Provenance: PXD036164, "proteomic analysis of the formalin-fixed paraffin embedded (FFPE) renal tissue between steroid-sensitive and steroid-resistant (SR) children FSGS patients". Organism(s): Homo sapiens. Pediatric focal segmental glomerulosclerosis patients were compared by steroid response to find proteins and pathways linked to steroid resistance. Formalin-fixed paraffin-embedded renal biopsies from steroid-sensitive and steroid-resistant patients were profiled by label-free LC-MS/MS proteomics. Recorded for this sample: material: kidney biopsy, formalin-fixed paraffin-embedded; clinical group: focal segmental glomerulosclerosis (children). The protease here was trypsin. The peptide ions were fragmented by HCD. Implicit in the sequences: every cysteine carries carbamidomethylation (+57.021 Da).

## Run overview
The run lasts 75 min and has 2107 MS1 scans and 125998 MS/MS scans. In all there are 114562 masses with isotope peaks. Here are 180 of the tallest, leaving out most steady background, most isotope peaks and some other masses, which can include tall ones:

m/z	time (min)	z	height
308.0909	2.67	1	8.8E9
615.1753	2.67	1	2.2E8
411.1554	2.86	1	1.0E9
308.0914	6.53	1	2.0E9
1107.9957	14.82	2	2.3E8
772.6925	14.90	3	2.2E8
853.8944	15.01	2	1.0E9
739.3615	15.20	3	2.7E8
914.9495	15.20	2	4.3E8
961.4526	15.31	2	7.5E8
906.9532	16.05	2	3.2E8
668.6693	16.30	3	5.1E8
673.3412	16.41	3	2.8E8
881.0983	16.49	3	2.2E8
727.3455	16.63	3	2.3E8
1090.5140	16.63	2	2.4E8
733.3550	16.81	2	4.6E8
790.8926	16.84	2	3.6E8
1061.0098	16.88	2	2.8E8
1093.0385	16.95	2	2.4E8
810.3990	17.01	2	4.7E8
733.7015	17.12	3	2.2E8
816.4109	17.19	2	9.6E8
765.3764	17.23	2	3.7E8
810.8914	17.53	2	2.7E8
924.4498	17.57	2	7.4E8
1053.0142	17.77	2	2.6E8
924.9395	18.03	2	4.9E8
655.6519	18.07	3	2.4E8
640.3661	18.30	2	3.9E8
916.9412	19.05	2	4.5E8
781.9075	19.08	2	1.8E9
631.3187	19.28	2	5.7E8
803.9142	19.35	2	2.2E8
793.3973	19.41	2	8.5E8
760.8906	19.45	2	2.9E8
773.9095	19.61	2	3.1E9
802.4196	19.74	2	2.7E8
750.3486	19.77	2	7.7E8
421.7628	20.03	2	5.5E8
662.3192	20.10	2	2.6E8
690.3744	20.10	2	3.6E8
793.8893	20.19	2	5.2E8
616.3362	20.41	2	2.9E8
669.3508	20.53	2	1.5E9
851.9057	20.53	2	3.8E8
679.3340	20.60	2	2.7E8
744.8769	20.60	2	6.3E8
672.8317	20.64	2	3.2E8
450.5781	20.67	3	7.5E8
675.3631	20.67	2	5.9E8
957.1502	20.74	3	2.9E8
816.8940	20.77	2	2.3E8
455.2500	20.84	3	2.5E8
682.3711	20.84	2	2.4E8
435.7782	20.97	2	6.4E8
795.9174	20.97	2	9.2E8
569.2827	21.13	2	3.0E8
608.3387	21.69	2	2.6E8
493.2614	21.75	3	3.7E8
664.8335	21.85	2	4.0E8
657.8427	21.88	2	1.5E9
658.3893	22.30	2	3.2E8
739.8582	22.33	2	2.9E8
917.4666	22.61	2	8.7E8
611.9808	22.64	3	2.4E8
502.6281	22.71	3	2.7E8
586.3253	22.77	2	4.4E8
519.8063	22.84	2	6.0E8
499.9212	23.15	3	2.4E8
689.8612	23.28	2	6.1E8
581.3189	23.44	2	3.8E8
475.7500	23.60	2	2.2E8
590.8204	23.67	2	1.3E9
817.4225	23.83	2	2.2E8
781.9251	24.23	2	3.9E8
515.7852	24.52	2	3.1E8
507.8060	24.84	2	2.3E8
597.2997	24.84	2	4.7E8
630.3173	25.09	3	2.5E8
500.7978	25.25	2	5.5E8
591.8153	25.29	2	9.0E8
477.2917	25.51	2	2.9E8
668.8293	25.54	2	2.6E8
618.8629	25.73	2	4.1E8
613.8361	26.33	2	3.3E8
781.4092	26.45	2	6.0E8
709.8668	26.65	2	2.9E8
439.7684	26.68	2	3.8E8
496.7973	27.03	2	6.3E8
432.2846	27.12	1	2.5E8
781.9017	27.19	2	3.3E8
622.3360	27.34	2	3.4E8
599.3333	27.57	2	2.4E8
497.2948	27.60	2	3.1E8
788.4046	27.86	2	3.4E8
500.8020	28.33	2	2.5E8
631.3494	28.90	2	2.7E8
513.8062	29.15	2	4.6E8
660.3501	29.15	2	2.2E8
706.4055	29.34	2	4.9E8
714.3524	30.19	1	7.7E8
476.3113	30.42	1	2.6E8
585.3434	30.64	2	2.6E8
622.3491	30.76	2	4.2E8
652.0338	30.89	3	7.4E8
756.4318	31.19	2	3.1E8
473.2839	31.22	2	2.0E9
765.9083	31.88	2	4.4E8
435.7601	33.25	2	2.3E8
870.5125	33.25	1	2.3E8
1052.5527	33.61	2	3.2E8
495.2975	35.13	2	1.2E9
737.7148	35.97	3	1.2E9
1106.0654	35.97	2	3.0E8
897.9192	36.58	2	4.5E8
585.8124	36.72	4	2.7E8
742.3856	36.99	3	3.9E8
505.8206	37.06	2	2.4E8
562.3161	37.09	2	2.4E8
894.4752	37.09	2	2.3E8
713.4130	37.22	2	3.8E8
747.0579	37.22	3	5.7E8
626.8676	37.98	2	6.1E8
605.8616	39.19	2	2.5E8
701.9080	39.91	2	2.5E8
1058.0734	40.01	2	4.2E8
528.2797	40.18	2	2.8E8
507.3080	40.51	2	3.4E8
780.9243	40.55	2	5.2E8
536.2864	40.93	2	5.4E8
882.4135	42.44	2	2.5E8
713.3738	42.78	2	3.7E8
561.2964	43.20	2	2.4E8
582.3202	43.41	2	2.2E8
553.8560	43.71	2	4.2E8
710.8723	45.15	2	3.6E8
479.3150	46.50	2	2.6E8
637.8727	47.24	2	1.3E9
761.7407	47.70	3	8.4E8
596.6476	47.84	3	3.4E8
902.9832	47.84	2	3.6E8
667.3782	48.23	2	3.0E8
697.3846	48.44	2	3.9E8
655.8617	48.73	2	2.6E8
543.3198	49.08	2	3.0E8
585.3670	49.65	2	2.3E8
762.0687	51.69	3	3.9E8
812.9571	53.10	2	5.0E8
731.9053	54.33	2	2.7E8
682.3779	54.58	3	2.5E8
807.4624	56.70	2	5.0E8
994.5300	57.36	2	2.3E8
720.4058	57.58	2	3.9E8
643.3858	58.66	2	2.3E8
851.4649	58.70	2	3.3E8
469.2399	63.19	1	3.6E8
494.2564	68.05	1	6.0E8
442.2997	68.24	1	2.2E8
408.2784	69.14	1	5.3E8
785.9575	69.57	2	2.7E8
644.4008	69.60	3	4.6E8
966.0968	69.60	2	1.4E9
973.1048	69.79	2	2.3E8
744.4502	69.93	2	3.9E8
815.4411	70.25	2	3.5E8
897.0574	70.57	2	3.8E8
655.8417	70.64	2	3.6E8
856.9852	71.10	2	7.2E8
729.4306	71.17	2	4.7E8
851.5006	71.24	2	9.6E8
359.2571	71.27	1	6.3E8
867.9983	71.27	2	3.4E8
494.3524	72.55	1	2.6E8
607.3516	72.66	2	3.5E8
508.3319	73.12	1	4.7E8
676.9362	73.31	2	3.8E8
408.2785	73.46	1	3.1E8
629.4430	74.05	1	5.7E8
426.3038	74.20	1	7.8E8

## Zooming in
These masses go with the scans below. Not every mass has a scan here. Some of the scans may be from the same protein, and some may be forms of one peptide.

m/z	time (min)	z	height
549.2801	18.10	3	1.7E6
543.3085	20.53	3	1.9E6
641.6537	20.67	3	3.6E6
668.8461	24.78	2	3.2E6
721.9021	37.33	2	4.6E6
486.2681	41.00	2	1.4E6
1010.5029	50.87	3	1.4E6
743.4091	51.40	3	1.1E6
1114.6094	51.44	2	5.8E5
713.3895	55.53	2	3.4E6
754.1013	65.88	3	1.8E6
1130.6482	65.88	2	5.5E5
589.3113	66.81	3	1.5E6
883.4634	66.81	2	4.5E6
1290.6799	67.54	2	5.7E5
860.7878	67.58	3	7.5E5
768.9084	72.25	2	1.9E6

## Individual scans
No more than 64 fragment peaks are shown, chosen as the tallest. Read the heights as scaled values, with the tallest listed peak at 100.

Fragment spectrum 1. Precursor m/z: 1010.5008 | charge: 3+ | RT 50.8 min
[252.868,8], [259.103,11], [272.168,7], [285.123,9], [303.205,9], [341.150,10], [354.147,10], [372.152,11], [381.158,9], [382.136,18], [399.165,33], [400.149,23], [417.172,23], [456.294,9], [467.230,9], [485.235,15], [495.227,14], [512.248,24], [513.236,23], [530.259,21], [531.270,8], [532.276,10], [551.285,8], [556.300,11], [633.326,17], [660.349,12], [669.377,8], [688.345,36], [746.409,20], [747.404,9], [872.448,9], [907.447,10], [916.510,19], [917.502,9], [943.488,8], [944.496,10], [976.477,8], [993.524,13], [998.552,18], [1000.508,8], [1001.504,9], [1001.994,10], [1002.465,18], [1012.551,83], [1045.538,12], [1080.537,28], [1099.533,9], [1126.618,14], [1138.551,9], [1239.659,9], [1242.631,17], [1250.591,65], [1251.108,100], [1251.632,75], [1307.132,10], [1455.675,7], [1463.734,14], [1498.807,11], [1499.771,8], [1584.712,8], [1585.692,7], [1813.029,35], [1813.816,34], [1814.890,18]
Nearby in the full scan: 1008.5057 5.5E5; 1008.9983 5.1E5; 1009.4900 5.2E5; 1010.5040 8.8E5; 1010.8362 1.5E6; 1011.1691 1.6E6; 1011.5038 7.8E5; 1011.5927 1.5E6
Hits: {"SGNSALPQDPLHPGCPENLEGILTNDVGK": "90%"}
Fragment assignments:
[252.868,8] (unknown), [259.103,11] (b3), [272.168,7] (unknown), [285.123,9] (unknown), [303.205,9] (y3), [341.150,10] (unknown), [354.147,10] (unknown), [372.152,11] (unknown), [381.158,9] (unknown), [382.136,18] (unknown), [399.165,33] (b5-H2O), [400.149,23] (b5-NH3), [417.172,23] (b5), [456.294,9] (unknown), [467.230,9] (unknown), [485.235,15] (unknown), [495.227,14] (unknown), [512.248,24] (b6-H2O), [513.236,23] (b6-NH3), [530.259,21] (b6), [531.270,8] (unknown), [532.276,10] (y5), [551.285,8] (int. PQDPL), [556.300,11] (unknown), [633.326,17] (y6), [660.349,12] (unknown), [669.377,8] (unknown), [688.345,36] (int. PQDPLH), [746.409,20] (y7), [747.404,9] (unknown), [872.448,9] (unknown), [907.447,10] (unknown), [916.510,19] (y9), [917.502,9] (unknown), [943.488,8] (unknown), [944.496,10] (unknown), [976.477,8] (unknown), [993.524,13] (unknown), [998.552,18] (unknown), [1000.508,8] (unknown), [1001.504,9] (unknown), [1001.994,10] (unknown), [1002.465,18] (unknown), [1012.551,83] (unknown), [1045.538,12] (y10), [1080.537,28] (b11), [1099.533,9] (unknown), [1126.618,14] (unknown), [1138.551,9] (unknown), [1239.659,9] (unknown), [1242.631,17] (unknown), [1250.591,65] (y23++), [1251.108,100] (unknown), [1251.632,75] (unknown), [1307.132,10] (y24++), [1455.675,7] (unknown), [1463.734,14] (unknown), [1498.807,11] (unknown), [1499.771,8] (unknown), [1584.712,8] (unknown), [1585.692,7] (unknown), [1813.029,35] (unknown), [1813.816,34] (unknown), [1814.890,18] (unknown)

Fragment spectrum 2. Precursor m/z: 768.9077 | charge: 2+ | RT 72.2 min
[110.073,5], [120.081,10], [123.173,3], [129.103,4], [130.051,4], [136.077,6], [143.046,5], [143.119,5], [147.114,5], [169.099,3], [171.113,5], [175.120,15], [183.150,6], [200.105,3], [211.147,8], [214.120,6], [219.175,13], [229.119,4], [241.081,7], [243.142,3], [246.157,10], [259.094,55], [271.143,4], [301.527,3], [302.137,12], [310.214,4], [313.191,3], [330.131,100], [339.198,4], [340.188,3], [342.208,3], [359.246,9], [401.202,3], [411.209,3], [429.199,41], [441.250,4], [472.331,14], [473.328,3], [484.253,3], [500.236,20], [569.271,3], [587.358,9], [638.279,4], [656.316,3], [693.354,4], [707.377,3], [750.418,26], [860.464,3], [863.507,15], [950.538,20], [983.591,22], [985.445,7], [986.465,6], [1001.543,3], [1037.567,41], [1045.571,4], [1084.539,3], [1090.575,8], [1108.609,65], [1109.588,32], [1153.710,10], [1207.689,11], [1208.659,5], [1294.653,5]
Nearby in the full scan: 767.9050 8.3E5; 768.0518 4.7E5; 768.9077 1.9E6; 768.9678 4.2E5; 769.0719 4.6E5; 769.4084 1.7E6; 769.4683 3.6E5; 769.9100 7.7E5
Hits: {"(fo)-TEAVASSLYDILAR": "90%"}
Fragment assignments:
[110.073,5] (unknown), [120.081,10] (unknown), [123.173,3] (unknown), [129.103,4] (unknown), [130.051,4] (b1), [136.077,6] (imm Y), [143.046,5] (unknown), [143.119,5] (int. AV-CO), [147.114,5] (unknown), [169.099,3] (unknown), [171.113,5] (int. AV), [175.120,15] (y1), [183.150,6] (unknown), [200.105,3] (unknown), [211.147,8] (unknown), [214.120,6] (unknown), [219.175,13] (unknown), [229.119,4] (int. DI), [241.081,7] (b2-H2O), [243.142,3] (unknown), [246.157,10] (y2), [259.094,55] (b2), [271.143,4] (unknown), [301.527,3] (unknown), [302.137,12] (a3), [310.214,4] (unknown), [313.191,3] (unknown), [330.131,100] (b3), [339.198,4] (unknown), [340.188,3] (unknown), [342.208,3] (y3-NH3), [359.246,9] (y3), [401.202,3] (unknown), [411.209,3] (unknown), [429.199,41] (b4), [441.250,4] (unknown), [472.331,14] (y4), [473.328,3] (unknown), [484.253,3] (unknown), [500.236,20] (b5), [569.271,3] (b6-H2O), [587.358,9] (y5), [638.279,4] (unknown), [656.316,3] (unknown), [693.354,4] (unknown), [707.377,3] (unknown), [750.418,26] (y6), [860.464,3] (unknown), [863.507,15] (y7), [950.538,20] (y8), [983.591,22] (unknown), [985.445,7] (unknown), [986.465,6] (unknown), [1001.543,3] (unknown), [1037.567,41] (y9), [1045.571,4] (unknown), [1084.539,3] (unknown), [1090.575,8] (y10-H2O), [1108.609,65] (y10), [1109.588,32] (unknown), [1153.710,10] (unknown), [1207.689,11] (y11), [1208.659,5] (unknown), [1294.653,5] (unknown)

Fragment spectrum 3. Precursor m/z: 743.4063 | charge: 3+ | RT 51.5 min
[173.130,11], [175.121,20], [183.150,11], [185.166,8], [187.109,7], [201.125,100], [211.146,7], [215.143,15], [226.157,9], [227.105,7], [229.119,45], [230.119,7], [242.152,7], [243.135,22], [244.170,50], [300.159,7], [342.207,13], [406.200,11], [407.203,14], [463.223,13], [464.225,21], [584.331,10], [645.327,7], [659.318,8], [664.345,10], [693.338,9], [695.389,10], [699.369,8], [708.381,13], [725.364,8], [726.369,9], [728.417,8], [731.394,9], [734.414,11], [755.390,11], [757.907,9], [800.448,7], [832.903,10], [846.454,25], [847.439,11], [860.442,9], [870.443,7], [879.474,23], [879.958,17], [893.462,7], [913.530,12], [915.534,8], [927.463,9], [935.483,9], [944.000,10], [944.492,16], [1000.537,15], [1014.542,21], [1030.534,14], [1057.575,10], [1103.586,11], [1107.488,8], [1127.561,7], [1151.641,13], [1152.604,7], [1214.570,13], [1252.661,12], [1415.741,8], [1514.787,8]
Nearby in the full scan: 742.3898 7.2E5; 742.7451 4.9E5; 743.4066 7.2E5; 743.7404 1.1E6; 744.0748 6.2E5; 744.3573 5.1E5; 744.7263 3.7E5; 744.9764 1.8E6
Hits: {"DILEGSVVYTHTSGEIGLLPK": "90%"}
Fragment assignments:
[173.130,11] (unknown), [175.121,20] (unknown), [183.150,11] (unknown), [185.166,8] (unknown), [187.109,7] (unknown), [201.125,100] (a2), [211.146,7] (unknown), [215.143,15] (unknown), [226.157,9] (y2-H2O), [227.105,7] (unknown), [229.119,45] (b2), [230.119,7] (unknown), [242.152,7] (unknown), [243.135,22] (unknown), [244.170,50] (y2), [300.159,7] (unknown), [342.207,13] (b3), [406.200,11] (unknown), [407.203,14] (unknown), [463.223,13] (unknown), [464.225,21] (unknown), [584.331,10] (unknown), [645.327,7] (unknown), [659.318,8] (unknown), [664.345,10] (unknown), [693.338,9] (unknown), [695.389,10] (unknown), [699.369,8] (y13-H2O++), [708.381,13] (y13++), [725.364,8] (unknown), [726.369,9] (unknown), [728.417,8] (unknown), [731.394,9] (unknown), [734.414,11] (unknown), [755.390,11] (unknown), [757.907,9] (y14++), [800.448,7] (unknown), [832.903,10] (unknown), [846.454,25] (unknown), [847.439,11] (unknown), [860.442,9] (unknown), [870.443,7] (unknown), [879.474,23] (y17++), [879.958,17] (unknown), [893.462,7] (unknown), [913.530,12] (y9), [915.534,8] (unknown), [927.463,9] (b18-H2O++), [935.483,9] (y18-NH3++), [944.000,10] (y18++), [944.492,16] (unknown), [1000.537,15] (y19++), [1014.542,21] (unknown), [1030.534,14] (unknown), [1057.575,10] (unknown), [1103.586,11] (unknown), [1107.488,8] (unknown), [1127.561,7] (unknown), [1151.641,13] (y11), [1152.604,7] (unknown), [1214.570,13] (unknown), [1252.661,12] (unknown), [1415.741,8] (y13), [1514.787,8] (unknown)

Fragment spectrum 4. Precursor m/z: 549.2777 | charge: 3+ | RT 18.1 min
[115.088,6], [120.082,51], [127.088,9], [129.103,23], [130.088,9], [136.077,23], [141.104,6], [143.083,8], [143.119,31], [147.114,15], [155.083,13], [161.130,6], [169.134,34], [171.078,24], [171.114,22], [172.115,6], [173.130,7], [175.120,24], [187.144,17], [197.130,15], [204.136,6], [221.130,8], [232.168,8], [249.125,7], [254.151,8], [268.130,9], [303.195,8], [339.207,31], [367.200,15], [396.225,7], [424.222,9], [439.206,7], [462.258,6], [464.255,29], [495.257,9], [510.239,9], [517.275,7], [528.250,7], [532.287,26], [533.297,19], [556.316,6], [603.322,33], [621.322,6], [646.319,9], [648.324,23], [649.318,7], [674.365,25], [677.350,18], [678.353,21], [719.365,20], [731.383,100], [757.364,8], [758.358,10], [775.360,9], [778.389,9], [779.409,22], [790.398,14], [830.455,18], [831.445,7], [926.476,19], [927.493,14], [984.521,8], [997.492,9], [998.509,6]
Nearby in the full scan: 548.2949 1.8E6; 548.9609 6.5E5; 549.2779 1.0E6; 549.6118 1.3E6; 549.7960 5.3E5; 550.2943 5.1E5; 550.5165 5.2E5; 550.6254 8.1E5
Hits: {"EAQQALGSAAADATE(me)AK": "25%", "EAQQALGSAAADATEAK(me)": "5%"}
Fragment assignments, assuming the first:
[115.088,6] (unknown), [120.082,51] (unknown), [127.088,9] (unknown), [129.103,23] (y1-H2O), [130.088,9] (y1-NH3), [136.077,23] (unknown), [141.104,6] (unknown), [143.083,8] (unknown), [143.119,31] (unknown), [147.114,15] (y1), [155.083,13] (unknown), [161.130,6] (unknown), [169.134,34] (unknown), [171.078,24] (unknown), [171.114,22] (unknown), [172.115,6] (unknown), [173.130,7] (unknown), [175.120,24] (unknown), [187.144,17] (unknown), [197.130,15] (unknown), [204.136,6] (unknown), [221.130,8] (unknown), [232.168,8] (unknown), [249.125,7] (unknown), [254.151,8] (unknown), [268.130,9] (unknown), [303.195,8] (unknown), [339.207,31] (unknown), [367.200,15] (unknown), [396.225,7] (unknown), [424.222,9] (unknown), [439.206,7] (b4-H2O), [462.258,6] (y4), [464.255,29] (unknown), [495.257,9] (unknown), [510.239,9] (b5-H2O), [517.275,7] (unknown), [528.250,7] (b5), [532.287,26] (unknown), [533.297,19] (y5), [556.316,6] (unknown), [603.322,33] (unknown), [621.322,6] (unknown), [646.319,9] (unknown), [648.324,23] (y6), [649.318,7] (unknown), [674.365,25] (unknown), [677.350,18] (unknown), [678.353,21] (unknown), [719.365,20] (y7), [731.383,100] (unknown), [757.364,8] (unknown), [758.358,10] (unknown), [775.360,9] (unknown), [778.389,9] (unknown), [779.409,22] (unknown), [790.398,14] (y8), [830.455,18] (unknown), [831.445,7] (unknown), [926.476,19] (unknown), [927.493,14] (unknown), [984.521,8] (unknown), [997.492,9] (unknown), [998.509,6] (b11)

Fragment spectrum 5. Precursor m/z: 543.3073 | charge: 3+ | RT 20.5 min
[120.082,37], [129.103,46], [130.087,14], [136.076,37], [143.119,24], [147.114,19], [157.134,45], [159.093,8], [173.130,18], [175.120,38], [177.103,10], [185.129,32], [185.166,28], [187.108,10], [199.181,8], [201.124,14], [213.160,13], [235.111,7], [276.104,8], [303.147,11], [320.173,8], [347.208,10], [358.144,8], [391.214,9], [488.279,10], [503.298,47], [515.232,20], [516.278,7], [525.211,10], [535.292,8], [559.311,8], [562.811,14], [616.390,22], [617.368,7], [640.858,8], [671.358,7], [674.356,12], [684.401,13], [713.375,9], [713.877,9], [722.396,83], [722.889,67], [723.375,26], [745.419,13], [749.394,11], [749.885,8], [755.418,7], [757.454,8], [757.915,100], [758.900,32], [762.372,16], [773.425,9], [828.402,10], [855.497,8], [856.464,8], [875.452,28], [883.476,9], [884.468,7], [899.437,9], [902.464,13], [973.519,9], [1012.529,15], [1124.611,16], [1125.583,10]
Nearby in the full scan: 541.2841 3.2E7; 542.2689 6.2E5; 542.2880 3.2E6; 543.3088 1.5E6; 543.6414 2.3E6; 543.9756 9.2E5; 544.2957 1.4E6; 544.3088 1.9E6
Hits: {"IAYRPPGQELGVATR": "99%"}
Fragment assignments:
[120.082,37] (unknown), [129.103,46] (unknown), [130.087,14] (unknown), [136.076,37] (imm Y), [143.119,24] (unknown), [147.114,19] (unknown), [157.134,45] (a2), [159.093,8] (unknown), [173.130,18] (unknown), [175.120,38] (y1), [177.103,10] (unknown), [185.129,32] (b2), [185.166,28] (unknown), [187.108,10] (unknown), [199.181,8] (unknown), [201.124,14] (unknown), [213.160,13] (unknown), [235.111,7] (int. AY), [276.104,8] (unknown), [303.147,11] (unknown), [320.173,8] (int. YR), [347.208,10] (y3), [358.144,8] (unknown), [391.214,9] (int. AYR), [488.279,10] (unknown), [503.298,47] (y5), [515.232,20] (unknown), [516.278,7] (unknown), [525.211,10] (unknown), [535.292,8] (unknown), [559.311,8] (unknown), [562.811,14] (y11++), [616.390,22] (y6), [617.368,7] (unknown), [640.858,8] (y12++), [671.358,7] (unknown), [674.356,12] (unknown), [684.401,13] (unknown), [713.375,9] (y13-H2O++), [713.877,9] (y13-NH3++), [722.396,83] (y13++), [722.889,67] (unknown), [723.375,26] (unknown), [745.419,13] (y7), [749.394,11] (y14-NH3++), [749.885,8] (unknown), [755.418,7] (b7), [757.454,8] (unknown), [757.915,100] (y14++), [758.900,32] (unknown), [762.372,16] (unknown), [773.425,9] (unknown), [828.402,10] (unknown), [855.497,8] (unknown), [856.464,8] (y8-NH3), [875.452,28] (unknown), [883.476,9] (b8), [884.468,7] (unknown), [899.437,9] (unknown), [902.464,13] (unknown), [973.519,9] (unknown), [1012.529,15] (b9), [1124.611,16] (y11), [1125.583,10] (b10)

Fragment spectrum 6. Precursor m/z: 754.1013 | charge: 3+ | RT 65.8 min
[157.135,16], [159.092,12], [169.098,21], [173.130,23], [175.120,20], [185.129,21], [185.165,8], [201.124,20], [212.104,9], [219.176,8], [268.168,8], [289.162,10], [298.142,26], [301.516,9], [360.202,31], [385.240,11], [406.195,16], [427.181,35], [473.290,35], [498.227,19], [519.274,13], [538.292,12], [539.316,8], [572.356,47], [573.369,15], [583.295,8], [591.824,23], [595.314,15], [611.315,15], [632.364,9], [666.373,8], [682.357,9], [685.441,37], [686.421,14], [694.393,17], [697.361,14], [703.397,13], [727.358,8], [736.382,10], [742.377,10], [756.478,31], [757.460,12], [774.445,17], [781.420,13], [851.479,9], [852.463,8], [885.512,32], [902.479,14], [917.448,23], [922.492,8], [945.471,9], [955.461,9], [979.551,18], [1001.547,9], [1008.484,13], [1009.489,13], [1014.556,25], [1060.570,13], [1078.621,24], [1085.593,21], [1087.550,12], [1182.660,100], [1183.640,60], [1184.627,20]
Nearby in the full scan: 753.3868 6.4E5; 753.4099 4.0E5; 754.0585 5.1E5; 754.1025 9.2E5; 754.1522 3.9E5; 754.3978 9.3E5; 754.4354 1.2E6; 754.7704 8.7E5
Hits: {"ALLSPGLAGAAGVPAEEAIVLANR": "99%"}
Fragment assignments:
[157.135,16] (a2), [159.092,12] (unknown), [169.098,21] (int. PA), [173.130,23] (int. LS-CO), [175.120,20] (y1), [185.129,21] (b2), [185.165,8] (unknown), [201.124,20] (int. LS), [212.104,9] (unknown), [219.176,8] (unknown), [268.168,8] (unknown), [289.162,10] (y2), [298.142,26] (int. PAE), [301.516,9] (unknown), [360.202,31] (y3), [385.240,11] (b4), [406.195,16] (unknown), [427.181,35] (int. PAEE), [473.290,35] (y4), [498.227,19] (unknown), [519.274,13] (unknown), [538.292,12] (unknown), [539.316,8] (b6), [572.356,47] (y5), [573.369,15] (unknown), [583.295,8] (unknown), [591.824,23] (y11++), [595.314,15] (unknown), [611.315,15] (unknown), [632.364,9] (y12-H2O++), [666.373,8] (unknown), [682.357,9] (unknown), [685.441,37] (y6), [686.421,14] (unknown), [694.393,17] (unknown), [697.361,14] (unknown), [703.397,13] (unknown), [727.358,8] (unknown), [736.382,10] (unknown), [742.377,10] (unknown), [756.478,31] (y7), [757.460,12] (unknown), [774.445,17] (unknown), [781.420,13] (unknown), [851.479,9] (unknown), [852.463,8] (y18-H2O++), [885.512,32] (y8), [902.479,14] (unknown), [917.448,23] (unknown), [922.492,8] (unknown), [945.471,9] (unknown), [955.461,9] (unknown), [979.551,18] (b12), [1001.547,9] (unknown), [1008.484,13] (unknown), [1009.489,13] (unknown), [1014.556,25] (y9), [1060.570,13] (unknown), [1078.621,24] (b13), [1085.593,21] (y10), [1087.550,12] (unknown), [1182.660,100] (y11), [1183.640,60] (unknown), [1184.627,20] (unknown)

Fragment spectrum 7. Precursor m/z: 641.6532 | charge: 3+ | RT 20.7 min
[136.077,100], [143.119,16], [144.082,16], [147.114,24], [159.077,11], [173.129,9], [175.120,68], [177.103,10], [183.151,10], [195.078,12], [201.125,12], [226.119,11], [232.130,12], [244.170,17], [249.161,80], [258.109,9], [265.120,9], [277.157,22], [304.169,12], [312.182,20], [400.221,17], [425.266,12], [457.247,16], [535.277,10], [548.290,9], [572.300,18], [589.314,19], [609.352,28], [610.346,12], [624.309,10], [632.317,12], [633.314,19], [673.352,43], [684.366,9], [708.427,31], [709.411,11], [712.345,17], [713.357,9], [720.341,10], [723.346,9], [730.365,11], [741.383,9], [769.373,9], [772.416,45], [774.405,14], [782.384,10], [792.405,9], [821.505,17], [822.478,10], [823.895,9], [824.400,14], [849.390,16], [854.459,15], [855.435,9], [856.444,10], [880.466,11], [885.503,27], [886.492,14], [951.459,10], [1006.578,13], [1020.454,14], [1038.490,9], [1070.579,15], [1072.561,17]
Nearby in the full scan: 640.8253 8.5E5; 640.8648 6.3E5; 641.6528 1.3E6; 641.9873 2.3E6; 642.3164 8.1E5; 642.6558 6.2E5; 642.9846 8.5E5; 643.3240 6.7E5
Hits: {"IYTGSESDGQIVTM(ox)IHR": "99%"}
Fragment assignments:
[136.077,100] (imm Y), [143.119,16] (unknown), [144.082,16] (unknown), [147.114,24] (unknown), [159.077,11] (int. TG), [173.129,9] (int. VT-CO), [175.120,68] (y1), [177.103,10] (unknown), [183.151,10] (unknown), [195.078,12] (unknown), [201.125,12] (int. VT), [226.119,11] (unknown), [232.130,12] (unknown), [244.170,17] (unknown), [249.161,80] (a2), [258.109,9] (unknown), [265.120,9] (int. YT), [277.157,22] (b2), [304.169,12] (unknown), [312.182,20] (y2), [400.221,17] (unknown), [425.266,12] (y3), [457.247,16] (unknown), [535.277,10] (unknown), [548.290,9] (unknown), [572.300,18] (y4), [589.314,19] (unknown), [609.352,28] (y5-CH4SO), [610.346,12] (unknown), [624.309,10] (unknown), [632.317,12] (unknown), [633.314,19] (unknown), [673.352,43] (y5), [684.366,9] (unknown), [708.427,31] (unknown), [709.411,11] (unknown), [712.345,17] (unknown), [713.357,9] (unknown), [720.341,10] (unknown), [723.346,9] (unknown), [730.365,11] (unknown), [741.383,9] (unknown), [769.373,9] (unknown), [772.416,45] (y6), [774.405,14] (unknown), [782.384,10] (unknown), [792.405,9] (unknown), [821.505,17] (y7-CH4SO), [822.478,10] (unknown), [823.895,9] (y15++), [824.400,14] (y15++ M+1), [849.390,16] (unknown), [854.459,15] (unknown), [855.435,9] (unknown), [856.444,10] (unknown), [880.466,11] (unknown), [885.503,27] (y7), [886.492,14] (unknown), [951.459,10] (unknown), [1006.578,13] (unknown), [1020.454,14] (unknown), [1038.490,9] (unknown), [1070.579,15] (y9), [1072.561,17] (unknown)

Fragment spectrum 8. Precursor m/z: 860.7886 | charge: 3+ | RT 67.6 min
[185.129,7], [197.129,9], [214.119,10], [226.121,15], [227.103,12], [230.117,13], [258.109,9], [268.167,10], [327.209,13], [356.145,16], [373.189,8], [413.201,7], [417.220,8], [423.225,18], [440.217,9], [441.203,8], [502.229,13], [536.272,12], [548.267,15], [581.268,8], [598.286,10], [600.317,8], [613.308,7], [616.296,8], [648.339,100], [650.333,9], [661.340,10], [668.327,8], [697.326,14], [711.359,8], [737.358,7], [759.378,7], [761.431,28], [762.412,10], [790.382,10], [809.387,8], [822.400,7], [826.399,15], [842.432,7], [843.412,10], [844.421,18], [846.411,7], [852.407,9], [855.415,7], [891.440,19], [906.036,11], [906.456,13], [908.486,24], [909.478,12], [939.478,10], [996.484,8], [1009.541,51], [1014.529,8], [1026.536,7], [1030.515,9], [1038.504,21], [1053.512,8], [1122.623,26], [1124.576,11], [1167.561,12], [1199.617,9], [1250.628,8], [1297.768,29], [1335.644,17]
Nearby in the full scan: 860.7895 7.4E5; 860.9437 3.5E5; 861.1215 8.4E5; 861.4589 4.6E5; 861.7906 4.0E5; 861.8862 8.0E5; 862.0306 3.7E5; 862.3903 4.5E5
Hits: {"QETVGTLDLGGASTQITFLPQFEK": "90%"}
Fragment assignments:
[185.129,7] (unknown), [197.129,9] (unknown), [214.119,10] (unknown), [226.121,15] (int. PQ), [227.103,12] (unknown), [230.117,13] (a2), [258.109,9] (b2), [268.167,10] (unknown), [327.209,13] (unknown), [356.145,16] (unknown), [373.189,8] (int. PQF), [413.201,7] (unknown), [417.220,8] (unknown), [423.225,18] (y3), [440.217,9] (b4-H2O), [441.203,8] (b4-NH3), [502.229,13] (int. PQFE), [536.272,12] (unknown), [548.267,15] (unknown), [581.268,8] (unknown), [598.286,10] (b6-H2O), [600.317,8] (unknown), [613.308,7] (unknown), [616.296,8] (b6), [648.339,100] (y5), [650.333,9] (unknown), [661.340,10] (unknown), [668.327,8] (unknown), [697.326,14] (unknown), [711.359,8] (b7-H2O), [737.358,7] (unknown), [759.378,7] (unknown), [761.431,28] (y6), [762.412,10] (unknown), [790.382,10] (unknown), [809.387,8] (unknown), [822.400,7] (unknown), [826.399,15] (b8-H2O), [842.432,7] (unknown), [843.412,10] (unknown), [844.421,18] (b8), [846.411,7] (unknown), [852.407,9] (unknown), [855.415,7] (unknown), [891.440,19] (unknown), [906.036,11] (unknown), [906.456,13] (unknown), [908.486,24] (y7), [909.478,12] (unknown), [939.478,10] (b9-H2O), [996.484,8] (unknown), [1009.541,51] (y8), [1014.529,8] (b10), [1026.536,7] (unknown), [1030.515,9] (unknown), [1038.504,21] (unknown), [1053.512,8] (b11-H2O), [1122.623,26] (y9), [1124.576,11] (b12-H2O), [1167.561,12] (unknown), [1199.617,9] (unknown), [1250.628,8] (unknown), [1297.768,29] (unknown), [1335.644,17] (unknown)

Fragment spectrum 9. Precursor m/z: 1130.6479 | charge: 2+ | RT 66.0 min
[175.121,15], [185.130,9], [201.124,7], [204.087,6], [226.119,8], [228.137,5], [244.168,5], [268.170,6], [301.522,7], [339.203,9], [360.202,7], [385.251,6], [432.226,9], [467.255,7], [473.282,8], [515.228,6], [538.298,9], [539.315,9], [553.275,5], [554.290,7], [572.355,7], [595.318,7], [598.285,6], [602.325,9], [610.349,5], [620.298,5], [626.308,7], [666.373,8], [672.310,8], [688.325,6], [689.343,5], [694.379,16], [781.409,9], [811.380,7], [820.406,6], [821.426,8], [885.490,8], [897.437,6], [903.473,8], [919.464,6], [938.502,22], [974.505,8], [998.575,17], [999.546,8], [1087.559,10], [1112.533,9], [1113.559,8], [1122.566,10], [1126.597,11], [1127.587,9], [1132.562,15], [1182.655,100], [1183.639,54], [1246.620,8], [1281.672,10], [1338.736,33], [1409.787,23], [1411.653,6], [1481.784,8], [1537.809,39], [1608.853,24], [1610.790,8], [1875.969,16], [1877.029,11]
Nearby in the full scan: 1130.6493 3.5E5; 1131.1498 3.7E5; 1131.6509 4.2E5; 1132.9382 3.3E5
The same neutral mass as scan 6, at another charge and at about the same time. Shared peaks include that scan's b2, b6, y1, y3, y4, y5 and y11.
Hits: {"ALLSPGLAGAAGVPAEEAIVLANR": "99%"}
Fragment assignments:
[175.121,15] (y1), [185.130,9] (b2), [201.124,7] (unknown), [204.087,6] (unknown), [226.119,8] (unknown), [228.137,5] (int. AGV), [244.168,5] (unknown), [268.170,6] (int. PGL), [301.522,7] (unknown), [339.203,9] (int. PGLA), [360.202,7] (y3), [385.251,6] (b4), [432.226,9] (unknown), [467.255,7] (unknown), [473.282,8] (y4), [515.228,6] (unknown), [538.298,9] (unknown), [539.315,9] (b6), [553.275,5] (unknown), [554.290,7] (unknown), [572.355,7] (y5), [595.318,7] (unknown), [598.285,6] (unknown), [602.325,9] (unknown), [610.349,5] (unknown), [620.298,5] (unknown), [626.308,7] (unknown), [666.373,8] (unknown), [672.310,8] (unknown), [688.325,6] (unknown), [689.343,5] (unknown), [694.379,16] (unknown), [781.409,9] (unknown), [811.380,7] (unknown), [820.406,6] (unknown), [821.426,8] (unknown), [885.490,8] (unknown), [897.437,6] (unknown), [903.473,8] (unknown), [919.464,6] (unknown), [938.502,22] (y20++), [974.505,8] (unknown), [998.575,17] (unknown), [999.546,8] (unknown), [1087.559,10] (unknown), [1112.533,9] (unknown), [1113.559,8] (unknown), [1122.566,10] (unknown), [1126.597,11] (unknown), [1127.587,9] (unknown), [1132.562,15] (unknown), [1182.655,100] (y11), [1183.639,54] (unknown), [1246.620,8] (unknown), [1281.672,10] (unknown), [1338.736,33] (y13), [1409.787,23] (y14), [1411.653,6] (unknown), [1481.784,8] (unknown), [1537.809,39] (y16), [1608.853,24] (y17), [1610.790,8] (unknown), [1875.969,16] (unknown), [1877.029,11] (unknown)

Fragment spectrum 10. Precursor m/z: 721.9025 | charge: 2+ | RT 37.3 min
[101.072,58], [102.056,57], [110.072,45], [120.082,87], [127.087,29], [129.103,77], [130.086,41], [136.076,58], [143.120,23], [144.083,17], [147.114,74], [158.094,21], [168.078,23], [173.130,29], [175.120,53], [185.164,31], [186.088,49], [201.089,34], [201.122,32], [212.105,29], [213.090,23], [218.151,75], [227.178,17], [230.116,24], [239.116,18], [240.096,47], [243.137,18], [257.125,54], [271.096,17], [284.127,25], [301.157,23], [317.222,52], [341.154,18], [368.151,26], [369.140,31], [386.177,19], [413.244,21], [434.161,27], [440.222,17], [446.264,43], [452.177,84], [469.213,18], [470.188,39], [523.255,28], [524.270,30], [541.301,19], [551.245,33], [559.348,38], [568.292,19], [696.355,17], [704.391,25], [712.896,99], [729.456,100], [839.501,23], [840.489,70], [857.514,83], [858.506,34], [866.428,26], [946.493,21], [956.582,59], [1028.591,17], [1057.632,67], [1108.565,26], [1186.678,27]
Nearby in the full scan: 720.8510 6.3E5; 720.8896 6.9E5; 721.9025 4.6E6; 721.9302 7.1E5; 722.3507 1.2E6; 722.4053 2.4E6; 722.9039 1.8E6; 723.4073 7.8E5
Hits: {"QGAETVQGLLEVAK": "99%"}
Fragment assignments:
[101.072,58] (a1), [102.056,57] (imm E), [110.072,45] (unknown), [120.082,87] (unknown), [127.087,29] (unknown), [129.103,77] (y1-H2O), [130.086,41] (y1-NH3), [136.076,58] (unknown), [143.120,23] (unknown), [144.083,17] (unknown), [147.114,74] (y1), [158.094,21] (a2), [168.078,23] (b2-H2O), [173.130,29] (unknown), [175.120,53] (unknown), [185.164,31] (unknown), [186.088,49] (b2), [201.089,34] (int. AE), [201.122,32] (y2-NH3), [212.105,29] (unknown), [213.090,23] (unknown), [218.151,75] (y2), [227.178,17] (int. LL), [230.116,24] (unknown), [239.116,18] (b3-H2O), [240.096,47] (unknown), [243.137,18] (int. LE), [257.125,54] (b3), [271.096,17] (unknown), [284.127,25] (unknown), [301.157,23] (unknown), [317.222,52] (y3), [341.154,18] (unknown), [368.151,26] (unknown), [369.140,31] (b4-NH3), [386.177,19] (unknown), [413.244,21] (int. GLLE), [434.161,27] (unknown), [440.222,17] (unknown), [446.264,43] (y4), [452.177,84] (unknown), [469.213,18] (unknown), [470.188,39] (b5-NH3), [523.255,28] (unknown), [524.270,30] (unknown), [541.301,19] (unknown), [551.245,33] (unknown), [559.348,38] (y5), [568.292,19] (unknown), [696.355,17] (unknown), [704.391,25] (unknown), [712.896,99] (prec-H2O++), [729.456,100] (y7), [839.501,23] (y8-H2O), [840.489,70] (y8-NH3), [857.514,83] (y8), [858.506,34] (unknown), [866.428,26] (unknown), [946.493,21] (unknown), [956.582,59] (y9), [1028.591,17] (unknown), [1057.632,67] (y10), [1108.565,26] (b11-H2O), [1186.678,27] (y11)

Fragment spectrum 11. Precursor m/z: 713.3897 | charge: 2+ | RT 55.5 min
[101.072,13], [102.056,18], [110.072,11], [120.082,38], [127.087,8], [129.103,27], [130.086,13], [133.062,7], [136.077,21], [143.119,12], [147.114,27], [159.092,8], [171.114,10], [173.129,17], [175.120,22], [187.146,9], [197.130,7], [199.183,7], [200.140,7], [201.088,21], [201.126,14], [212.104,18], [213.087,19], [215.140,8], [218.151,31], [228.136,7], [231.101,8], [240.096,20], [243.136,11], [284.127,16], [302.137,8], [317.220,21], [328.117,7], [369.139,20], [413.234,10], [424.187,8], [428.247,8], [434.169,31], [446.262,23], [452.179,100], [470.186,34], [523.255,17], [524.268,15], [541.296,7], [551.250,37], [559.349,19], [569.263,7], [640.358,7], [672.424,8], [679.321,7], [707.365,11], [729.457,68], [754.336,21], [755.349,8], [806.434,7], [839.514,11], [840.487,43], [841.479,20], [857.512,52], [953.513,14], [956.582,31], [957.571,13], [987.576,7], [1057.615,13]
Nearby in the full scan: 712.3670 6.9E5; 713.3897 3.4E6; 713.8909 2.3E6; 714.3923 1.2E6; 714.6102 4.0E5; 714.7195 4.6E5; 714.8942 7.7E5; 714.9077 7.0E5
Against scan 10, this peptide measures about 17.03 Da lighter. Recurring here: that scan's y2, y3, y4, y5, y7, y8, y9 and y10. Shifted by that mass: that scan's b3 to 240.096.
Hits: {"(pyro)-QGAETVQGLLEVAK": "99%"}
Fragment assignments:
[101.072,13] (imm Q), [102.056,18] (imm E), [110.072,11] (unknown), [120.082,38] (unknown), [127.087,8] (unknown), [129.103,27] (y1-H2O), [130.086,13] (y1-NH3), [133.062,7] (unknown), [136.077,21] (unknown), [143.119,12] (int. GL-CO), [147.114,27] (y1), [159.092,8] (unknown), [171.114,10] (int. GL), [173.129,17] (unknown), [175.120,22] (unknown), [187.146,9] (unknown), [197.130,7] (unknown), [199.183,7] (unknown), [200.140,7] (y2-H2O), [201.088,21] (int. AE), [201.126,14] (y2-NH3), [212.104,18] (a3), [213.087,19] (unknown), [215.140,8] (int. LE-CO), [218.151,31] (y2), [228.136,7] (int. VQ), [231.101,8] (unknown), [240.096,20] (b3), [243.136,11] (int. LE), [284.127,16] (int. AET-H2O), [302.137,8] (int. AET), [317.220,21] (y3), [328.117,7] (unknown), [369.139,20] (b4), [413.234,10] (unknown), [424.187,8] (unknown), [428.247,8] (y4-H2O), [434.169,31] (unknown), [446.262,23] (y4), [452.179,100] (b5-H2O), [470.186,34] (b5), [523.255,17] (unknown), [524.268,15] (unknown), [541.296,7] (unknown), [551.250,37] (b6-H2O), [559.349,19] (y5), [569.263,7] (b6), [640.358,7] (unknown), [672.424,8] (y6), [679.321,7] (unknown), [707.365,11] (unknown), [729.457,68] (y7), [754.336,21] (b8), [755.349,8] (unknown), [806.434,7] (unknown), [839.514,11] (y8-H2O), [840.487,43] (y8-NH3), [841.479,20] (unknown), [857.512,52] (y8), [953.513,14] (unknown), [956.582,31] (y9), [957.571,13] (unknown), [987.576,7] (unknown), [1057.615,13] (y10)

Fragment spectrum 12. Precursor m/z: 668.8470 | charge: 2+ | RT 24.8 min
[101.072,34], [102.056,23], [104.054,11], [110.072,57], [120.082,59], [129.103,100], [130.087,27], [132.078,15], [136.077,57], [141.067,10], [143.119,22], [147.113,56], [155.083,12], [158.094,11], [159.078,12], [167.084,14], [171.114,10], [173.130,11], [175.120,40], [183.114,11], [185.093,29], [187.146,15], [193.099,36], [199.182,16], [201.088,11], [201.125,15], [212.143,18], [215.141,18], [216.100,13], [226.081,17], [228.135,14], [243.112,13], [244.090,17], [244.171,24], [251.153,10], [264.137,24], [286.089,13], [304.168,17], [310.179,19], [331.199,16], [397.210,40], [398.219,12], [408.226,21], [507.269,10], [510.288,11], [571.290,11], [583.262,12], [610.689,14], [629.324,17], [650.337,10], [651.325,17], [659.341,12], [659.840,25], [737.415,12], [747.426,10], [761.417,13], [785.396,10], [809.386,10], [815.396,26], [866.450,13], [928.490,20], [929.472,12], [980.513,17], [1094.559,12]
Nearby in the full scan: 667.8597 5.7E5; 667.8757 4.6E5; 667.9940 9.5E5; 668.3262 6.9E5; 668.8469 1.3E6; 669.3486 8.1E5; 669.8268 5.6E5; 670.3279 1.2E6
Hits: {"QDLNENLISYK": "99%"}
Fragment assignments:
[101.072,34] (a1), [102.056,23] (imm E), [104.054,11] (unknown), [110.072,57] (unknown), [120.082,59] (unknown), [129.103,100] (y1-H2O), [130.087,27] (y1-NH3), [132.078,15] (unknown), [136.077,57] (imm Y), [141.067,10] (unknown), [143.119,22] (unknown), [147.113,56] (y1), [155.083,12] (unknown), [158.094,11] (unknown), [159.078,12] (unknown), [167.084,14] (unknown), [171.114,10] (unknown), [173.130,11] (unknown), [175.120,40] (unknown), [183.114,11] (unknown), [185.093,29] (unknown), [187.146,15] (unknown), [193.099,36] (unknown), [199.182,16] (unknown), [201.088,11] (unknown), [201.125,15] (unknown), [212.143,18] (unknown), [215.141,18] (unknown), [216.100,13] (a2), [226.081,17] (b2-H2O), [228.135,14] (unknown), [243.112,13] (unknown), [244.090,17] (b2), [244.171,24] (unknown), [251.153,10] (unknown), [264.137,24] (unknown), [286.089,13] (unknown), [304.168,17] (unknown), [310.179,19] (y2), [331.199,16] (unknown), [397.210,40] (y3), [398.219,12] (unknown), [408.226,21] (unknown), [507.269,10] (unknown), [510.288,11] (y4), [571.290,11] (unknown), [583.262,12] (unknown), [610.689,14] (unknown), [629.324,17] (unknown), [650.337,10] (unknown), [651.325,17] (unknown), [659.341,12] (unknown), [659.840,25] (prec-H2O++), [737.415,12] (y6), [747.426,10] (unknown), [761.417,13] (unknown), [785.396,10] (unknown), [809.386,10] (b7-H2O), [815.396,26] (unknown), [866.450,13] (y7), [928.490,20] (unknown), [929.472,12] (unknown), [980.513,17] (y8), [1094.559,12] (unknown)

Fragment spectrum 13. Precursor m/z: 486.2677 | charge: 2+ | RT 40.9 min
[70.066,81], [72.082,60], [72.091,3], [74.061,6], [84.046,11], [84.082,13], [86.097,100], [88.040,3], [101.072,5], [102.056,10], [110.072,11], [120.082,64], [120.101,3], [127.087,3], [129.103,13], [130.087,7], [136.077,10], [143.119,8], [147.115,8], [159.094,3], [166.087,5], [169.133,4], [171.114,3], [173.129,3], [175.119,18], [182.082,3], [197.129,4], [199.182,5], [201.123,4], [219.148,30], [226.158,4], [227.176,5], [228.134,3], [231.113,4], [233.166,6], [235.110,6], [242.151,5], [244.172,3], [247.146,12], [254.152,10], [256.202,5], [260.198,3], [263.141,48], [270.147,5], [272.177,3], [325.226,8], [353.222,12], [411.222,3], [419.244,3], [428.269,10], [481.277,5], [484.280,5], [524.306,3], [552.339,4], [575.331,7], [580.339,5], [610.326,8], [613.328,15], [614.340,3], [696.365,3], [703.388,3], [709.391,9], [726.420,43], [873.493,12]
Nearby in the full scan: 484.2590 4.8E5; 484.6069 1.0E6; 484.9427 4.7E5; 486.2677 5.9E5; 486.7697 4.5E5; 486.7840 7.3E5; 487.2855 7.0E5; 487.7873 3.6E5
Hits: {"VPGVVGAEPF": "70%"}
Fragment assignments:
[70.066,81] (imm P), [72.082,60] (imm V), [72.091,3] (unknown), [74.061,6] (unknown), [84.046,11] (imm E-H2O), [84.082,13] (unknown), [86.097,100] (unknown), [88.040,3] (unknown), [101.072,5] (unknown), [102.056,10] (imm E), [110.072,11] (unknown), [120.082,64] (imm F), [120.101,3] (unknown), [127.087,3] (unknown), [129.103,13] (unknown), [130.087,7] (unknown), [136.077,10] (unknown), [143.119,8] (unknown), [147.115,8] (unknown), [159.094,3] (unknown), [166.087,5] (y1), [169.133,4] (a2), [171.114,3] (unknown), [173.129,3] (unknown), [175.119,18] (unknown), [182.082,3] (unknown), [197.129,4] (b2), [199.182,5] (unknown), [201.123,4] (unknown), [219.148,30] (unknown), [226.158,4] (a3), [227.176,5] (unknown), [228.134,3] (int. VGA), [231.113,4] (unknown), [233.166,6] (unknown), [235.110,6] (unknown), [242.151,5] (unknown), [244.172,3] (unknown), [247.146,12] (unknown), [254.152,10] (b3), [256.202,5] (unknown), [260.198,3] (unknown), [263.141,48] (y2), [270.147,5] (unknown), [272.177,3] (unknown), [325.226,8] (a4), [353.222,12] (b4), [411.222,3] (unknown), [419.244,3] (unknown), [428.269,10] (unknown), [481.277,5] (int. PGVVGA), [484.280,5] (unknown), [524.306,3] (unknown), [552.339,4] (unknown), [575.331,7] (unknown), [580.339,5] (b7), [610.326,8] (unknown), [613.328,15] (unknown), [614.340,3] (unknown), [696.365,3] (unknown), [703.388,3] (unknown), [709.391,9] (b8), [726.420,43] (unknown), [873.493,12] (unknown)

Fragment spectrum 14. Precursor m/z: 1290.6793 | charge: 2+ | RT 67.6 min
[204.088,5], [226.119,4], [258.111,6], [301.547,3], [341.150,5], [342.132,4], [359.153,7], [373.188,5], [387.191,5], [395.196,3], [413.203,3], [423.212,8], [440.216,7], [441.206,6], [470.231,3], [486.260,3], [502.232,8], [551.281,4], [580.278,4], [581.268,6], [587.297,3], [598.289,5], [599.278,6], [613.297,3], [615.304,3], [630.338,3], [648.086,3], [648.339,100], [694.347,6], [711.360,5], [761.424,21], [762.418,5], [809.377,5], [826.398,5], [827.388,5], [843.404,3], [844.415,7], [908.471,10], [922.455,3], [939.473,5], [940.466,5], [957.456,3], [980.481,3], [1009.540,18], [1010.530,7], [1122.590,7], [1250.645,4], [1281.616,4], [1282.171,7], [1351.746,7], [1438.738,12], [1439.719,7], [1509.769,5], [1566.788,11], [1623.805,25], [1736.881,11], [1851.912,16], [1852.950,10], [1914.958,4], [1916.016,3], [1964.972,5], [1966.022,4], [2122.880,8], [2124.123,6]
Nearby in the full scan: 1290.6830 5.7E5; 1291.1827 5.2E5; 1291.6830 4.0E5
The same neutral mass as scan 8, at another charge and at about the same time. Recurring here: that scan's b2, b8, y5, y6, y7 and y8.
Hits: {"QETVGTLDLGGASTQITFLPQFEK": "99%"}
Fragment assignments:
[204.088,5] (unknown), [226.119,4] (int. PQ), [258.111,6] (b2), [301.547,3] (unknown), [341.150,5] (b3-H2O), [342.132,4] (b3-NH3), [359.153,7] (b3), [373.188,5] (int. PQF), [387.191,5] (unknown), [395.196,3] (unknown), [413.203,3] (unknown), [423.212,8] (unknown), [440.216,7] (b4-H2O), [441.206,6] (b4-NH3), [470.231,3] (unknown), [486.260,3] (unknown), [502.232,8] (int. PQFE), [551.281,4] (y4), [580.278,4] (unknown), [581.268,6] (unknown), [587.297,3] (unknown), [598.289,5] (b6-H2O), [599.278,6] (b6-NH3), [613.297,3] (unknown), [615.304,3] (unknown), [630.338,3] (unknown), [648.086,3] (unknown), [648.339,100] (y5), [694.347,6] (unknown), [711.360,5] (b7-H2O), [761.424,21] (y6), [762.418,5] (unknown), [809.377,5] (unknown), [826.398,5] (b8-H2O), [827.388,5] (b8-NH3), [843.404,3] (unknown), [844.415,7] (b8), [908.471,10] (y7), [922.455,3] (unknown), [939.473,5] (b9-H2O), [940.466,5] (b9-NH3), [957.456,3] (unknown), [980.481,3] (unknown), [1009.540,18] (y8), [1010.530,7] (unknown), [1122.590,7] (unknown), [1250.645,4] (unknown), [1281.616,4] (unknown), [1282.171,7] (prec-NH3++), [1351.746,7] (y11), [1438.738,12] (y12), [1439.719,7] (unknown), [1509.769,5] (y13), [1566.788,11] (y14), [1623.805,25] (y15), [1736.881,11] (unknown), [1851.912,16] (unknown), [1852.950,10] (unknown), [1914.958,4] (b19-H2O), [1916.016,3] (unknown), [1964.972,5] (unknown), [1966.022,4] (unknown), [2122.880,8] (unknown), [2124.123,6] (unknown)

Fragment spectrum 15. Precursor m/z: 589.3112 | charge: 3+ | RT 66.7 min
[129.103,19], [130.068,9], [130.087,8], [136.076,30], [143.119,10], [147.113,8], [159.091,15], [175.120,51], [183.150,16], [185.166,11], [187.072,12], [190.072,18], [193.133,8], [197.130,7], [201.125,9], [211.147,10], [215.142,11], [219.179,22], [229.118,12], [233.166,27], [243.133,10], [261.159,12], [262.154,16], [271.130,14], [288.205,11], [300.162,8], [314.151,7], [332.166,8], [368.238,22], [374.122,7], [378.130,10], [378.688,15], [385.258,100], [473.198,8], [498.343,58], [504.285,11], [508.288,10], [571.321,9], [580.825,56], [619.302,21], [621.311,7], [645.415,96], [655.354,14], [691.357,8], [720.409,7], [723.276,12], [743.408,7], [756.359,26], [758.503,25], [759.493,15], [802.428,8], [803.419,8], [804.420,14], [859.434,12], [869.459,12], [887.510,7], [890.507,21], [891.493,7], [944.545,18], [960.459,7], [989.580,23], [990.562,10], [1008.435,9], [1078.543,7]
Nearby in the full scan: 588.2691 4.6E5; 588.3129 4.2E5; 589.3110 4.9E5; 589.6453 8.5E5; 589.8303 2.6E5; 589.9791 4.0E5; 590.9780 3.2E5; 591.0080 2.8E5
Hits: {"YSVEEDVGELFIPIR": "99%"}
Fragment assignments:
[129.103,19] (unknown), [130.068,9] (unknown), [130.087,8] (unknown), [136.076,30] (imm Y), [143.119,10] (unknown), [147.113,8] (unknown), [159.091,15] (unknown), [175.120,51] (y1), [183.150,16] (unknown), [185.166,11] (unknown), [187.072,12] (unknown), [190.072,18] (unknown), [193.133,8] (y3++), [197.130,7] (unknown), [201.125,9] (unknown), [211.147,10] (unknown), [215.142,11] (unknown), [219.179,22] (unknown), [229.118,12] (unknown), [233.166,27] (unknown), [243.133,10] (unknown), [261.159,12] (unknown), [262.154,16] (unknown), [271.130,14] (unknown), [288.205,11] (y2), [300.162,8] (unknown), [314.151,7] (unknown), [332.166,8] (b3-H2O), [368.238,22] (y3-NH3), [374.122,7] (int. EED), [378.130,10] (unknown), [378.688,15] (unknown), [385.258,100] (y3), [473.198,8] (unknown), [498.343,58] (y4), [504.285,11] (unknown), [508.288,10] (unknown), [571.321,9] (y10-NH3++), [580.825,56] (unknown), [619.302,21] (unknown), [621.311,7] (unknown), [645.415,96] (y5), [655.354,14] (unknown), [691.357,8] (unknown), [720.409,7] (unknown), [723.276,12] (unknown), [743.408,7] (unknown), [756.359,26] (unknown), [758.503,25] (y6), [759.493,15] (unknown), [802.428,8] (unknown), [803.419,8] (unknown), [804.420,14] (unknown), [859.434,12] (unknown), [869.459,12] (unknown), [887.510,7] (unknown), [890.507,21] (unknown), [891.493,7] (unknown), [944.545,18] (unknown), [960.459,7] (unknown), [989.580,23] (unknown), [990.562,10] (unknown), [1008.435,9] (b9), [1078.543,7] (unknown)

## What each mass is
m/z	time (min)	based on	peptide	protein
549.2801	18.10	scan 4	EAQQALGSAAADATE(me)AK (only a guess)	LAMC1, if the peptide is right
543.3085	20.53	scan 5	IAYRPPGQELGVATR	FREM2
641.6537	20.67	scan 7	IYTGSESDGQIVTM(ox)IHR	FREM2
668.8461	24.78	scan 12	QDLNENLISYK	FREM2
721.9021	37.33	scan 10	QGAETVQGLLEVAK	ENTPD5
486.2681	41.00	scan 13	VPGVVGAEPF (uncertain)	FREM2, if the peptide is right
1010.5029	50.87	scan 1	SGNSALPQDPLHPGCPENLEGILTNDVGK	SLC47A1
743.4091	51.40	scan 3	DILEGSVVYTHTSGEIGLLPK	FREM2
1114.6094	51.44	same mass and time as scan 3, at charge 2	DILEGSVVYTHTSGEIGLLPK	FREM2
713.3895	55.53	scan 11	(pyro)-QGAETVQGLLEVAK	ENTPD5
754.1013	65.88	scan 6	ALLSPGLAGAAGVPAEEAIVLANR	FREM2
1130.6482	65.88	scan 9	ALLSPGLAGAAGVPAEEAIVLANR	FREM2
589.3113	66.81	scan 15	YSVEEDVGELFIPIR	FREM2
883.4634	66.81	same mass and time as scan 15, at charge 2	YSVEEDVGELFIPIR	FREM2
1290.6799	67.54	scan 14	QETVGTLDLGGASTQITFLPQFEK	ENTPD5
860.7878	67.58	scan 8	QETVGTLDLGGASTQITFLPQFEK	ENTPD5
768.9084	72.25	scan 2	(fo)-TEAVASSLYDILAR	GLB1

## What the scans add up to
- Scans 3, 5, 6, 7, 9, 12 and 15: 6 peptides of FRAS1-related extracellular matrix protein 2 (FREM2, Q5SZK8). These scans cover residues 54-77, 784-798, 1008-1028, 1595-1605, 1891-1905 and 2136-2152 of its 3169 residues. Scan 13 may belong here too.
- Scans 8, 10, 11 and 14: 2 peptides of Nucleoside diphosphate phosphatase ENTPD5 (ENTPD5, O75356). These scans cover residues 99-112 and 192-215 of its 428 residues.